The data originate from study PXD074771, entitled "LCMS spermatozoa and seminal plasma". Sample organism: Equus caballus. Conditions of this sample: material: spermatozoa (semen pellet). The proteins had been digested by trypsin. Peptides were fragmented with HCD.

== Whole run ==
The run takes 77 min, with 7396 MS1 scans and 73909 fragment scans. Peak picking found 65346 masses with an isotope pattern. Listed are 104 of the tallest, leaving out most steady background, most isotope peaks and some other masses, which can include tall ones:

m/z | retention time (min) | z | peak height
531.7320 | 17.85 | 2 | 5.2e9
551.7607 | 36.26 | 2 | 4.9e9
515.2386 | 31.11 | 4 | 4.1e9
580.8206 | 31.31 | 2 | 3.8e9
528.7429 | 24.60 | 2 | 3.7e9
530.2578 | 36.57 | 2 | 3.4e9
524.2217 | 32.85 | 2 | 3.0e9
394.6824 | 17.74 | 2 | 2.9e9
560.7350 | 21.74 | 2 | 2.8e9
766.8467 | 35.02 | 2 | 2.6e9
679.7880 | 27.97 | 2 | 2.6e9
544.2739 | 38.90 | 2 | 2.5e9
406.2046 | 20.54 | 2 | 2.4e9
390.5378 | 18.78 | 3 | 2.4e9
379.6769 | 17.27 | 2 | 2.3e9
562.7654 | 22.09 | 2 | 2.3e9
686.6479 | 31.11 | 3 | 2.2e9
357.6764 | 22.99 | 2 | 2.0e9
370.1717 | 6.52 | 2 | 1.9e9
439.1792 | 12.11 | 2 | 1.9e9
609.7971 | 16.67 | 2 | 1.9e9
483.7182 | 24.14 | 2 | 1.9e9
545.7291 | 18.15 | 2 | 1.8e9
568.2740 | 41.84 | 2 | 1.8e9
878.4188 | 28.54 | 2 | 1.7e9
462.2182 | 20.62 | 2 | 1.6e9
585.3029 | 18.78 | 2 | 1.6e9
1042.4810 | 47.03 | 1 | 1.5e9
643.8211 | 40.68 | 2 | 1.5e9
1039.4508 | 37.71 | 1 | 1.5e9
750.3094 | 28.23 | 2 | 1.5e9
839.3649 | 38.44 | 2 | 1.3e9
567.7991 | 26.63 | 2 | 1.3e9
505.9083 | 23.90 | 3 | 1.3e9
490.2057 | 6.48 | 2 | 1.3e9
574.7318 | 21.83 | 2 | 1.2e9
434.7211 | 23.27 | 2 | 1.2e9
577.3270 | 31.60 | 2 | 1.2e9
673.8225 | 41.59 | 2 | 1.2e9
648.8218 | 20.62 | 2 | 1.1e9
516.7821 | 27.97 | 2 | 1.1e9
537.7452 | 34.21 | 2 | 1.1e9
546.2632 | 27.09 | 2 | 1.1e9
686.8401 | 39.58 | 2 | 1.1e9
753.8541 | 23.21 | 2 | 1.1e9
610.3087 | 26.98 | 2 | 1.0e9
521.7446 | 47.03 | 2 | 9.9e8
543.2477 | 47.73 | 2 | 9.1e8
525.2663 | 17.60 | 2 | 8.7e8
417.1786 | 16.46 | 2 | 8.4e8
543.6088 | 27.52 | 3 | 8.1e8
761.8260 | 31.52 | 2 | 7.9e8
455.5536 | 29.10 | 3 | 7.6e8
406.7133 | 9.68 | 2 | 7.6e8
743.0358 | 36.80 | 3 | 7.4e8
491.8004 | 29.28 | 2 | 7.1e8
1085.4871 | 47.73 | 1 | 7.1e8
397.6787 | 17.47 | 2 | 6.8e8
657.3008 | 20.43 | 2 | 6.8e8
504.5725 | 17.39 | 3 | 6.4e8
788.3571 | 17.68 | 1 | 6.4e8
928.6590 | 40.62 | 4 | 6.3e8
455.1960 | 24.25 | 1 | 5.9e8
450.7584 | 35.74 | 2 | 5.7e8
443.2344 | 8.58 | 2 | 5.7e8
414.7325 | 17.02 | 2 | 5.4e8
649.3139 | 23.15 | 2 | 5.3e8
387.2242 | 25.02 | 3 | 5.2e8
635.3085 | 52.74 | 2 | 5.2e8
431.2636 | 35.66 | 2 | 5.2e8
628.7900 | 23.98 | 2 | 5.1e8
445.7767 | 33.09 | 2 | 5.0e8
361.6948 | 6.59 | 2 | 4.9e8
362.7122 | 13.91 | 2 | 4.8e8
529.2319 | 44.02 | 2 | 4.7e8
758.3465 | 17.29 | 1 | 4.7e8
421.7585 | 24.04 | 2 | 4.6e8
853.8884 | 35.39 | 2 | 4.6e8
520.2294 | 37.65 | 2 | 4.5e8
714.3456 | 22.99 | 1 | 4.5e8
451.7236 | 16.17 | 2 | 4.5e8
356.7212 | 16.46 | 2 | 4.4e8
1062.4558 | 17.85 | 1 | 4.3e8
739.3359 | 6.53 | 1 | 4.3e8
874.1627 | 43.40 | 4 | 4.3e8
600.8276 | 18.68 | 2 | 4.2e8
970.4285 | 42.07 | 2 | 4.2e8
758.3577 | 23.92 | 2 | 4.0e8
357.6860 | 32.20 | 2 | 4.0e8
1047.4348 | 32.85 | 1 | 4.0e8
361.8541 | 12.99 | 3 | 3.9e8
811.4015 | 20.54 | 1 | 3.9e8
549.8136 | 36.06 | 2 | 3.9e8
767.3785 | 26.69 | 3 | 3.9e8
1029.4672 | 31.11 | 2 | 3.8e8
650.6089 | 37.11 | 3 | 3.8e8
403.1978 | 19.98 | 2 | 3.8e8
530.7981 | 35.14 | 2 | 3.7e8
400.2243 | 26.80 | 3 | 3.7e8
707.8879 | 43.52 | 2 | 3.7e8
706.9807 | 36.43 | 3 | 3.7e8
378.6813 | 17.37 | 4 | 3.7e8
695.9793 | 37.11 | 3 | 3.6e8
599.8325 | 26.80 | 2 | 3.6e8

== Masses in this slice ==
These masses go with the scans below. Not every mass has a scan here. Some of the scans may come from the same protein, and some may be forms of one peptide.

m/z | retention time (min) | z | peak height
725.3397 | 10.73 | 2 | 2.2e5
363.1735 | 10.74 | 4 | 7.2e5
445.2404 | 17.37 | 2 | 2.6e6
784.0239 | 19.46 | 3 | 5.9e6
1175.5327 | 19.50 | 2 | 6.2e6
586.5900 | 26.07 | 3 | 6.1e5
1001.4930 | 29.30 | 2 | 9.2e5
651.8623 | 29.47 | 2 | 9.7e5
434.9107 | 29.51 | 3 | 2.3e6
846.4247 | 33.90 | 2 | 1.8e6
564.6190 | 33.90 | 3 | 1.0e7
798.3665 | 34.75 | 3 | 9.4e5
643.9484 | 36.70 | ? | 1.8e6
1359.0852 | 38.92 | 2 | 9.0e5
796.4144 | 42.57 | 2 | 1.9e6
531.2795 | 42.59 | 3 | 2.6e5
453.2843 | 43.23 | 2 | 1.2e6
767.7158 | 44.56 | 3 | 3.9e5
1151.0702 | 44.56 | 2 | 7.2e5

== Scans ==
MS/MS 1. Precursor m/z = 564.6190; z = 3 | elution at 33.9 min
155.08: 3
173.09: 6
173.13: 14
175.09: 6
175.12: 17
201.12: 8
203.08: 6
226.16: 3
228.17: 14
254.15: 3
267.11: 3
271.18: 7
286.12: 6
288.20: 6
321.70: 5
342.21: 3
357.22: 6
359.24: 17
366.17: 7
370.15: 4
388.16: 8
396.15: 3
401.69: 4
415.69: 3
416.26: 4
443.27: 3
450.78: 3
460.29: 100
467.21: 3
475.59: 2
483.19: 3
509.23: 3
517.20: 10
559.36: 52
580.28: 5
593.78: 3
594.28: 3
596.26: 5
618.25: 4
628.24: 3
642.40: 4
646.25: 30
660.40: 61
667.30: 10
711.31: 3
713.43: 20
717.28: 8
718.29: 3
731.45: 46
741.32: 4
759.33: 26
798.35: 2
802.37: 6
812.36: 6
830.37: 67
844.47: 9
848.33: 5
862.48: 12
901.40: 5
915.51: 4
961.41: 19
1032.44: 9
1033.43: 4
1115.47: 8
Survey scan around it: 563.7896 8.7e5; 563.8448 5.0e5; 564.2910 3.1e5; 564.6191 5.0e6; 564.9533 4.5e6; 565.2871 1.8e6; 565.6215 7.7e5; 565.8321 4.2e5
Interpretation: YSHEEIAMATVTALR [firm, 99%]
From: Fructose-bisphosphate aldolase (ALDOA, A0A3Q2L254)
Fragment assignments:
460.29  y4
830.37  b7
660.40  y6
559.36  y5
731.45  y7
646.25  b5
759.33  b6
713.43  y7-H2O
961.41  b8
175.12  y1
359.24  y3
173.13  TV-CO internal
862.48  y8
517.20  b4
667.30  b12^2
1032.44  b9
844.47  y8-H2O
1115.47  b10-H2O
201.12  TV internal
388.16  b3
271.18  y2-NH3
175.09  AM-CO internal
802.37  a7
288.20  y2
357.22  y7-H2O^2
812.36  b7-H2O
203.08  AM internal
173.09  AT internal
321.70  y6-H2O^2
618.25  a5
370.15  b3-H2O
915.51  y9-H2O
741.32  b6-H2O
642.40  y6-H2O
483.19  SHEE internal
342.21  y3-NH3
267.11  HE internal
396.15  HEE internal
443.27  y4-NH3
628.24  b5-H2O
155.08  AT-H2O internal
415.69  b7^2
509.23  HEEI internal

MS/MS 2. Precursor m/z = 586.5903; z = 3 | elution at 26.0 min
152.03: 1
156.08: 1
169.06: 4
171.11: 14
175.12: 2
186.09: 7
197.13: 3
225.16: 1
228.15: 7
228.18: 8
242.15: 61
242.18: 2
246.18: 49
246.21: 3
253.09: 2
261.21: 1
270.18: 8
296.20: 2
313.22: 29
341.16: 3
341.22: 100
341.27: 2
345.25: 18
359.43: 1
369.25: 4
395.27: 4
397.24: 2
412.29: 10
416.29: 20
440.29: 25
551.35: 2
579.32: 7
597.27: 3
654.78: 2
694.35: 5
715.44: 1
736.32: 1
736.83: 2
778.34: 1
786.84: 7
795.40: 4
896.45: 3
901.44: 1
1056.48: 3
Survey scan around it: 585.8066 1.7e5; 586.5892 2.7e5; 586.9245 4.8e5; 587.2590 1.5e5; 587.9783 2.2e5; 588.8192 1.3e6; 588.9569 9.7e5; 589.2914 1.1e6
Interpretation: GQTYDHC[Carbamidomethyl]TTDGSLFR [tentative, 40%] or something unlisted [tentative, 60%]
Fragment assignments:
579.32  y5
186.09  b2
786.84  y13^2
694.35  y6
169.06  b2-NH3
795.40  y7
896.45  y8
1056.48  y9
597.27  y10^2
736.83  y12^2 isotope
175.12  y1
654.78  y11^2
778.34  y13-NH3^2
736.32  y12^2

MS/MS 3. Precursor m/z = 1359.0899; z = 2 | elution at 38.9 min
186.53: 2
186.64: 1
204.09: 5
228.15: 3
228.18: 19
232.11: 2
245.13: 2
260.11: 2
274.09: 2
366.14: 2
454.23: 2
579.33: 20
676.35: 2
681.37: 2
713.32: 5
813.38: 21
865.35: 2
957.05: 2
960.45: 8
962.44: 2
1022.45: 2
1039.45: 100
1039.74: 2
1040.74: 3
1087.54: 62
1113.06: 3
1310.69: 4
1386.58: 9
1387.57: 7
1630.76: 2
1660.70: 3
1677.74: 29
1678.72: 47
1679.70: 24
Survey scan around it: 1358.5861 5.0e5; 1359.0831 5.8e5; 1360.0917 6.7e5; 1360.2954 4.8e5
Interpretation: unassigned

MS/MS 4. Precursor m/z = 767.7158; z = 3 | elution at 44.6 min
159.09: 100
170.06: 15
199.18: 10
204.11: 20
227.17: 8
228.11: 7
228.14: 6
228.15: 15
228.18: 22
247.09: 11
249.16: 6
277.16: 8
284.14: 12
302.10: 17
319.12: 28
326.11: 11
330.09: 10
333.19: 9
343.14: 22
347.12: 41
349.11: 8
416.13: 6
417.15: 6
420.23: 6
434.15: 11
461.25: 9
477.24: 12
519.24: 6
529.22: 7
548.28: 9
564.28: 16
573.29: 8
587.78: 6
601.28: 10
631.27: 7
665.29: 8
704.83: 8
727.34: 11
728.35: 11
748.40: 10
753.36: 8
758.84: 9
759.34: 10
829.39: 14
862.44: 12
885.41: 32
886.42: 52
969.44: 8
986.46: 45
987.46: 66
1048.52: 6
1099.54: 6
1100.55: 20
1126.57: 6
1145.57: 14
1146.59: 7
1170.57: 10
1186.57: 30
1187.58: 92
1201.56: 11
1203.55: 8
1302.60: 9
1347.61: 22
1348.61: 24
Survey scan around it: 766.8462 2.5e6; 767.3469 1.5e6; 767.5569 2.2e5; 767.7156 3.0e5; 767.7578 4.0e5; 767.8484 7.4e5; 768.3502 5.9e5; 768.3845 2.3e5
Interpretation: LYITTC[Carbamidomethyl]SFVAPWNSLSSAQR [good, 90%]
From: Metalloproteinase inhibitor 1 (TIMP1, O02722)
Fragment assignments:
159.09  imm W
986.46  b8
564.28  y10-H2O^2
1145.57  y10
862.44  y8
748.40  y7
548.28  y5
461.25  y4
277.16  b2
573.29  y10^2
249.16  a2
1048.52  y9
Another precursor seems to contribute: WC[Carbamidomethyl]SLTGTYSGSWK, 2+, precursor 766.85. Ions: y2 333.19, b2 347.12, y3 420.23, y4 477.24, y6 727.34, y8 885.41, y10 1099.54

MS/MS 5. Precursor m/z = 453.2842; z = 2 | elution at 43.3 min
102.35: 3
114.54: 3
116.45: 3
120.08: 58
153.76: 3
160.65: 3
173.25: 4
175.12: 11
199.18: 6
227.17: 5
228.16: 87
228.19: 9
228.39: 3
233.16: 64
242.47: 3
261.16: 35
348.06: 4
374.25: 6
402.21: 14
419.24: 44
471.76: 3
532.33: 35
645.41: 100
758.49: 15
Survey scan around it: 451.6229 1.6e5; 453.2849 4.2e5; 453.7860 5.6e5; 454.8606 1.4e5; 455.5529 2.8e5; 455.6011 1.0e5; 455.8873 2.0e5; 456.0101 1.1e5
Interpretation: FLLLPFR [firm, 98%]
From: N-acylglucosamine 2-epimerase (RENBP, F7B0V7)
Fragment assignments:
645.41  y5
233.16  a2
120.08  imm F
419.24  y3
532.33  y4
261.16  b2
758.49  y6
402.21  y3-NH3
175.12  y1
374.25  b3
199.18  LL-CO internal
227.17  LL internal

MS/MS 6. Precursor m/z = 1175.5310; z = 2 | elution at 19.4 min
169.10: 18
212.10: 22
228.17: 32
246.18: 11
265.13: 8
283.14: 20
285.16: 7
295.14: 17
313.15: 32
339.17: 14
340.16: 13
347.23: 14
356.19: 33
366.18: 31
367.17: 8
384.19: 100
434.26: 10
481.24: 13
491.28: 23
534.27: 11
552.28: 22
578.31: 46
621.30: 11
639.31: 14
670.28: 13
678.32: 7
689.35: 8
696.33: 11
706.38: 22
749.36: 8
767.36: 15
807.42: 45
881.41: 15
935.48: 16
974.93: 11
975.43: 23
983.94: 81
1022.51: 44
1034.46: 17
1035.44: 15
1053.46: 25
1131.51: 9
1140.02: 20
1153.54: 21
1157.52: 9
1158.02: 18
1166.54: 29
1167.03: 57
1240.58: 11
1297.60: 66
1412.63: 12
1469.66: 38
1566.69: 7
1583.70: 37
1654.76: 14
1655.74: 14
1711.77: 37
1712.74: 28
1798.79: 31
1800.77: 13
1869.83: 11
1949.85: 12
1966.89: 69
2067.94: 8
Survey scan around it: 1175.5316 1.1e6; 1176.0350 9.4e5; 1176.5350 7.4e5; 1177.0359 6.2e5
Interpretation: APNTPASGANGDGSMSQTQSGSTVK [firm, 99%]
From: Protease 1 (P15636, Achromobacter lyticus), a common contaminant
Fragment assignments:
384.19  b4
983.94  y21^2
1966.89  y21
1297.60  y13
1167.03  prec-NH3^2
578.31  y6
807.42  y8
1022.51  y10
1469.66  y15
1711.77  y18
1583.70  y16
356.19  a4
313.15  PNT internal
366.18  b4-H2O
1798.79  y19
1166.54  prec-H2O^2
1053.46  b12
975.43  y21-NH3^2
491.28  y5
706.38  y7
212.10  PN internal
552.28  b6
1153.54  y11
1140.02  y24^2
283.14  b3
169.10  b2
295.14  PNT-H2O internal
1034.46  y22^2
935.48  y9
881.41  b10
767.36  b9
1035.44  b12-H2O
1654.76  y17
347.23  y3
639.31  b7
481.24  b5
1949.85  y21-NH3
1412.63  y14
621.30  b7-H2O
974.93  y21-H2O^2
1869.83  y20
246.18  y2
534.27  b6-H2O
696.33  b8
1240.58  y12
434.26  y4
1131.51  y24-NH3^2
749.36  b9-H2O
2067.94  y22
265.13  b3-H2O
689.35  y7-NH3
678.32  b8-H2O
1566.69  y16-NH3

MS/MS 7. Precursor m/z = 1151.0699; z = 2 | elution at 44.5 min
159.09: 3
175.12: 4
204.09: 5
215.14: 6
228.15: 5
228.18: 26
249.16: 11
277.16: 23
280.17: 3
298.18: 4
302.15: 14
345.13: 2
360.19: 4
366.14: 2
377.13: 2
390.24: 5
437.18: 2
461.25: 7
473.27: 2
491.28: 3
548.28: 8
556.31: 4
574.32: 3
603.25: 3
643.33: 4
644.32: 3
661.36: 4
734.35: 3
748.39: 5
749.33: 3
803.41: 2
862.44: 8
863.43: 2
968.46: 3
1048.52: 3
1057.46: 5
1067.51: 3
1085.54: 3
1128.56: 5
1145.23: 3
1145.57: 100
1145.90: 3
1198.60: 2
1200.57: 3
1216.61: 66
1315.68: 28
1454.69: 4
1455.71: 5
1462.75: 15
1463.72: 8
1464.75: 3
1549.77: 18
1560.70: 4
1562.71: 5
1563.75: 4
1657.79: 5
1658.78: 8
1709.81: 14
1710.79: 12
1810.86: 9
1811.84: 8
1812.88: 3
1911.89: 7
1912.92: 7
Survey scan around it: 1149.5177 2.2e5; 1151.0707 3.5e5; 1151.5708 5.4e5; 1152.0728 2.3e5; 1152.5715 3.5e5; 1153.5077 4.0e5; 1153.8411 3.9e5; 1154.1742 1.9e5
Same neutral mass as scan 4, in a different charge state and at about the same time. The peaks in common include that scan's b2, y4, y5, y7, y8, y9 and y10.
Interpretation: LYITTC[Carbamidomethyl]SFVAPWNSLSSAQR [firm, 99%]
From: Metalloproteinase inhibitor 1 (TIMP1, O02722)
Fragment assignments:
1145.57  y10
1216.61  y11
1315.68  y12
277.16  b2
1549.77  y14
1462.75  y13
1709.81  y15
249.16  a2
1810.86  y16
548.28  y5
862.44  y8
461.25  y4
1911.89  y17
215.14  IT internal
390.24  b3
748.39  y7
661.36  y6
175.12  y1
968.46  b8-H2O
574.32  b5-H2O
1048.52  y9
159.09  imm W
491.28  b4
1067.51  b9-H2O
1085.54  b9
734.35  b6-H2O
1198.60  y11-H2O
473.27  b4-H2O

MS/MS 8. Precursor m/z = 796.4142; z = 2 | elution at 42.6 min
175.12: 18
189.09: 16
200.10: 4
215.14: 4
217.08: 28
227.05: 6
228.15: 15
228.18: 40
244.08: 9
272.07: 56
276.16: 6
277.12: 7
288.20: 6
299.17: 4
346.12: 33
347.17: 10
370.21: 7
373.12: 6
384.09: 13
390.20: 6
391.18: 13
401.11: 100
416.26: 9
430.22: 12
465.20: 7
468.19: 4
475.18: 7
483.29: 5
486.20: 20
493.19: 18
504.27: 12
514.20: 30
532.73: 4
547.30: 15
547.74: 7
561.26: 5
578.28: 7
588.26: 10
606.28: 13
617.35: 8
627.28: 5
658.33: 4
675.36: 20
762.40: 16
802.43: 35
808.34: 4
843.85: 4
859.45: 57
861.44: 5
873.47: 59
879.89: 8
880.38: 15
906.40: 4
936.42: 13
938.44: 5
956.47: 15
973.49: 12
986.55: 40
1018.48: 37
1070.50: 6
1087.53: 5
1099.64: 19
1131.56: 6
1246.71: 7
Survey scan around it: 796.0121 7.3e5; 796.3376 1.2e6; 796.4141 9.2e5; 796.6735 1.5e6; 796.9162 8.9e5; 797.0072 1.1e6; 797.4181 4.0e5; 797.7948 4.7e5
Interpretation: SEEFLIAGQLLDEK [firm, 99%]
From: Metalloproteinase inhibitor 1 (TIMP1, O02722)
Fragment assignments:
873.47  y8
986.55  y9
802.43  y7
346.12  b3
217.08  b2
1099.64  y10
493.19  b4
189.09  a2
606.28  b5
391.18  y3
504.27  y4
588.26  b5-H2O
617.35  y5
578.28  a5
370.21  IAGQ internal
465.20  a4
1246.71  y11
475.18  b4-H2O
276.16  y2
390.20  EFL internal
299.17  GQL internal

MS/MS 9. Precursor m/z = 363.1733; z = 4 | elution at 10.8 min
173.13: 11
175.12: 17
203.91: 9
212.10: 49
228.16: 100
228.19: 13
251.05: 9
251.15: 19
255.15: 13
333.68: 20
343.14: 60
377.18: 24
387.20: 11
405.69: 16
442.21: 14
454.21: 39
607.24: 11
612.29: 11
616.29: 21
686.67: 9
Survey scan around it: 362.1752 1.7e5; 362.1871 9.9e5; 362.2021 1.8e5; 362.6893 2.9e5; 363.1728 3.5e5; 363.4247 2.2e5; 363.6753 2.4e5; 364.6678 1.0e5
Interpretation: PNMVTPGHAC[Carbamidomethyl]THK [firm, 99%]
From: Fructose-bisphosphate aldolase (ALDOA, A0A3Q2L254)
Fragment assignments:
343.14  b3
212.10  b2
454.21  y8^2
377.18  y6^2
616.29  y5
405.69  y7^2
442.21  b4

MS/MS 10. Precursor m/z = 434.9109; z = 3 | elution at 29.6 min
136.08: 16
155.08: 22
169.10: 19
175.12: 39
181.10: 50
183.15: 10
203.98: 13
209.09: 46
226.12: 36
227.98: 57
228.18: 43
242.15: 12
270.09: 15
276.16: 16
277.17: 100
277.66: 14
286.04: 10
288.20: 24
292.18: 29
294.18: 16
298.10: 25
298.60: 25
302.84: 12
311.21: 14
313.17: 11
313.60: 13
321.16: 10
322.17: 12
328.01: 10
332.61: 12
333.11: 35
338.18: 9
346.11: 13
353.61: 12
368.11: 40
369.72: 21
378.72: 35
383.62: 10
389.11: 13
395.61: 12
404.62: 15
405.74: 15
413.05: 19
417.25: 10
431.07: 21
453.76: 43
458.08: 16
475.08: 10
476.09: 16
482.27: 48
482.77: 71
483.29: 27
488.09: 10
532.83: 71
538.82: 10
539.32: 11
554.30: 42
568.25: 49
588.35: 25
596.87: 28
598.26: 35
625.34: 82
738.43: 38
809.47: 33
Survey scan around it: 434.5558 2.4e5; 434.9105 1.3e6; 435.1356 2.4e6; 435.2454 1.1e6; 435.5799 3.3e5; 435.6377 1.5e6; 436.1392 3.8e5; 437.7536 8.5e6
Interpretation: EPLGPALAHEIR [firm, 99%]
From: Methanethiol oxidase (SELENBP1, F7CI32)
Fragment assignments:
625.34  y5
482.27  y9^2
209.09  b2-H2O
453.76  y8^2
554.30  y4
175.12  y1
738.43  y6
226.12  GPA internal
809.47  y7
288.20  y2
369.72  y6^2
277.66  y4^2
539.32  y10^2 isotope
313.17  y5^2
417.25  y3
538.82  y10^2

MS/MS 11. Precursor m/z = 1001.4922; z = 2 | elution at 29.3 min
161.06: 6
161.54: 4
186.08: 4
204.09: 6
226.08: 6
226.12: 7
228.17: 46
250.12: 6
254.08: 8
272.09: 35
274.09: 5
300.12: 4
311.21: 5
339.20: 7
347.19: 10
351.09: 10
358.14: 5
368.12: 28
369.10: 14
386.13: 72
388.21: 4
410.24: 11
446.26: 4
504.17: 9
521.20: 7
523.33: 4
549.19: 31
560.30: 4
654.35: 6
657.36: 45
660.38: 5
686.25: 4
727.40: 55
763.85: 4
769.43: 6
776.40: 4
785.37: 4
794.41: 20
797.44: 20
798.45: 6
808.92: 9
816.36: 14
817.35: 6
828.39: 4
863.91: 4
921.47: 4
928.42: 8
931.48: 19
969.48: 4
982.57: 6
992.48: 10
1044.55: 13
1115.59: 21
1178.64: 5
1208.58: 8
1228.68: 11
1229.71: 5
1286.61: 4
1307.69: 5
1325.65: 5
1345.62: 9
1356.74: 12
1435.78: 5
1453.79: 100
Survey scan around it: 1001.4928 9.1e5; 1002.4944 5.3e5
Interpretation: [Formyl]-DQNYPGAIAIHHPNVAEK [fair, 75%] or something unlisted [speculative, 25%]
From: Protease 1 (P15636, Achromobacter lyticus), a common contaminant, if the peptide is right
Fragment assignments:
1453.79  y14
386.13  b3
727.40  y14^2
657.36  y6
272.09  b2
549.19  b4
368.12  b3-H2O
1115.59  y10
794.41  y7
931.48  y8
369.10  b3-NH3
1044.55  y9
1356.74  y13
1228.68  y11
992.48  prec-H2O^2
347.19  y3
808.92  y15^2
1345.62  b12
928.42  b17^2
254.08  b2-H2O
1208.58  b11
226.12  PGA internal
339.20  PGAI internal
358.14  a3
1435.78  y14-H2O
863.91  b16^2
776.40  y7-H2O
560.30  y5
523.33  PGAIAI internal
828.39  b15^2
921.47  y17-NH3^2
388.21  IHH internal
686.25  b6-NH3
446.26  y4

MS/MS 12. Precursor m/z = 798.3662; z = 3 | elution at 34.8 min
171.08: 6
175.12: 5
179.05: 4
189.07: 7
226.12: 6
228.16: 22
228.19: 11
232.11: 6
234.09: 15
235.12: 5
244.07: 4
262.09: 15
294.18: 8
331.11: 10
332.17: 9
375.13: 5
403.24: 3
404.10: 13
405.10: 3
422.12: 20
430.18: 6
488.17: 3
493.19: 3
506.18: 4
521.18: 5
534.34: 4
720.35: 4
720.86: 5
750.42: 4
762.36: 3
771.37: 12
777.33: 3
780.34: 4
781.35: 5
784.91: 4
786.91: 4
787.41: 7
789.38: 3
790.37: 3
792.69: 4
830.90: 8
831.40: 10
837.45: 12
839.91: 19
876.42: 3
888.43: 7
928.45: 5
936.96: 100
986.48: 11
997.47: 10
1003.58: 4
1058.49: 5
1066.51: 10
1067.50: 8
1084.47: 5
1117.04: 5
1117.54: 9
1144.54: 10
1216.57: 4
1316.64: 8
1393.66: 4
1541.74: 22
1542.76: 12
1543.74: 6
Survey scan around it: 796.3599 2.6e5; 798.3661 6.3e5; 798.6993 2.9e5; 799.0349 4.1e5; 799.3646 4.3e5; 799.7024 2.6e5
Interpretation: C[Carbamidomethyl]TC[Carbamidomethyl]VPPHPQTAFC[Carbamidomethyl]SSEFVIR [firm, 99%]
From: Metalloproteinase inhibitor 1 (TIMP1, O02722)
Fragment assignments:
936.96  y16^2
1541.74  y13
422.12  b3
839.91  y14^2
262.09  b2
234.09  a2
404.10  b3-H2O
771.37  y13^2
837.45  y7
986.48  y17^2
997.47  y8
1066.51  y18^2
1144.54  y9
831.40  y14-NH3^2
332.17  PPH internal
1117.54  y19^2 isotope
830.90  y14-H2O^2
294.18  VPP internal
1316.64  y11
888.43  y15^2
226.12  PQ internal
175.12  y1
1117.04  y19^2
521.18  b4
928.45  y16-NH3^2
235.12  PH internal
244.07  b2-H2O
534.34  y4
792.69  prec-NH3^3
750.42  y6
762.36  y13-H2O^2

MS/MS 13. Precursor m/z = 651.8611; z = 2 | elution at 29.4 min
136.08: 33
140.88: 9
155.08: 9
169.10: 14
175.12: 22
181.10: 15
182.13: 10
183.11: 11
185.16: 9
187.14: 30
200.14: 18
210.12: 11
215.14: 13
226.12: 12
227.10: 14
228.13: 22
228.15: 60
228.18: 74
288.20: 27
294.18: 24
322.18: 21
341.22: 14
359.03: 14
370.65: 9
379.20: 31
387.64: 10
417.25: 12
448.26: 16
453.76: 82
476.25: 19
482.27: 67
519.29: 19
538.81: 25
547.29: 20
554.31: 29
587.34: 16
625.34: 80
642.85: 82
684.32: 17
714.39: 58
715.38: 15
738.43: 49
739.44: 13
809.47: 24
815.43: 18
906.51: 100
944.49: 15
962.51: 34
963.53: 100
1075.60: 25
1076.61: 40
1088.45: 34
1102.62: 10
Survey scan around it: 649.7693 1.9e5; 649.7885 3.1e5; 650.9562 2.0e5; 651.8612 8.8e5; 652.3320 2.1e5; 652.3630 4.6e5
Same neutral mass as scan 10, at another charge and at about the same time. Shared peaks include that scan's y3, y4, y5, y6, y7, y8^2, y9^2 and y10^2.
Interpretation: EPLGPALAHEIR [firm, 99%]
From: Methanethiol oxidase (SELENBP1, F7CI32)
Fragment assignments:
963.53  y9
906.51  y8
453.76  y8^2
642.85  prec-H2O^2
625.34  y5
482.27  y9^2
738.43  y6
1076.61  y10
379.20  b4-H2O
554.31  y4
288.20  y2
538.81  y10^2
809.47  y7
175.12  y1
322.18  b3-H2O
547.29  b6-H2O
476.25  b5-H2O
587.34  y11^2
227.10  b2
169.10  PA internal
226.12  GPA internal
417.25  y3
155.08  GP internal

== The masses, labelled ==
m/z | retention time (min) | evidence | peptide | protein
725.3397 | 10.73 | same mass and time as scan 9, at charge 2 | PNMVTPGHAC[Carbamidomethyl]THK | ALDOA
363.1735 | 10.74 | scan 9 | PNMVTPGHAC[Carbamidomethyl]THK | ALDOA
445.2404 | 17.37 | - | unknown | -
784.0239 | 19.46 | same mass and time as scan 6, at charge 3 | APNTPASGANGDGSMSQTQSGSTVK | Protease 1 (P15636) of Achromobacter lyticus, a contaminant
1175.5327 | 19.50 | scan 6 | APNTPASGANGDGSMSQTQSGSTVK | Protease 1 (P15636) of Achromobacter lyticus, a contaminant
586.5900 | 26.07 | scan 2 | GQTYDHC[Carbamidomethyl]TTDGSLFR (only a guess) | -
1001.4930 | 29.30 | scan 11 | [Formyl]-DQNYPGAIAIHHPNVAEK (uncertain) | Protease 1 (P15636) of Achromobacter lyticus, a contaminant, if the peptide is right
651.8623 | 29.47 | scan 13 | EPLGPALAHEIR | SELENBP1
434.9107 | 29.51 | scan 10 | EPLGPALAHEIR | SELENBP1
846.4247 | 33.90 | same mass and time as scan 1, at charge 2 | YSHEEIAMATVTALR | ALDOA
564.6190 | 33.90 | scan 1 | YSHEEIAMATVTALR | ALDOA
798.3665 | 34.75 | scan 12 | C[Carbamidomethyl]TC[Carbamidomethyl]VPPHPQTAFC[Carbamidomethyl]SSEFVIR | TIMP1
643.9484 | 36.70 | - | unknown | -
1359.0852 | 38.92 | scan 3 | unknown | -
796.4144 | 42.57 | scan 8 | SEEFLIAGQLLDEK | TIMP1
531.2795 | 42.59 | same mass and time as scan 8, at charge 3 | SEEFLIAGQLLDEK | TIMP1
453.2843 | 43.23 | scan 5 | FLLLPFR | RENBP
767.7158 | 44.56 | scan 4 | LYITTC[Carbamidomethyl]SFVAPWNSLSSAQR | TIMP1
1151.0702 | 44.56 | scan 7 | LYITTC[Carbamidomethyl]SFVAPWNSLSSAQR | TIMP1

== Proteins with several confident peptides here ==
- Scans 1 and 9: 2 peptides of Fructose-bisphosphate aldolase (ALDOA, A0A3Q2L254). These scans cover residues 275-302 of its 408 residues.
- Scans 4, 7, 8 and 12: 3 peptides of Metalloproteinase inhibitor 1 (TIMP1, O02722). These scans cover residues 24-43 and 103-136 of its 207 residues.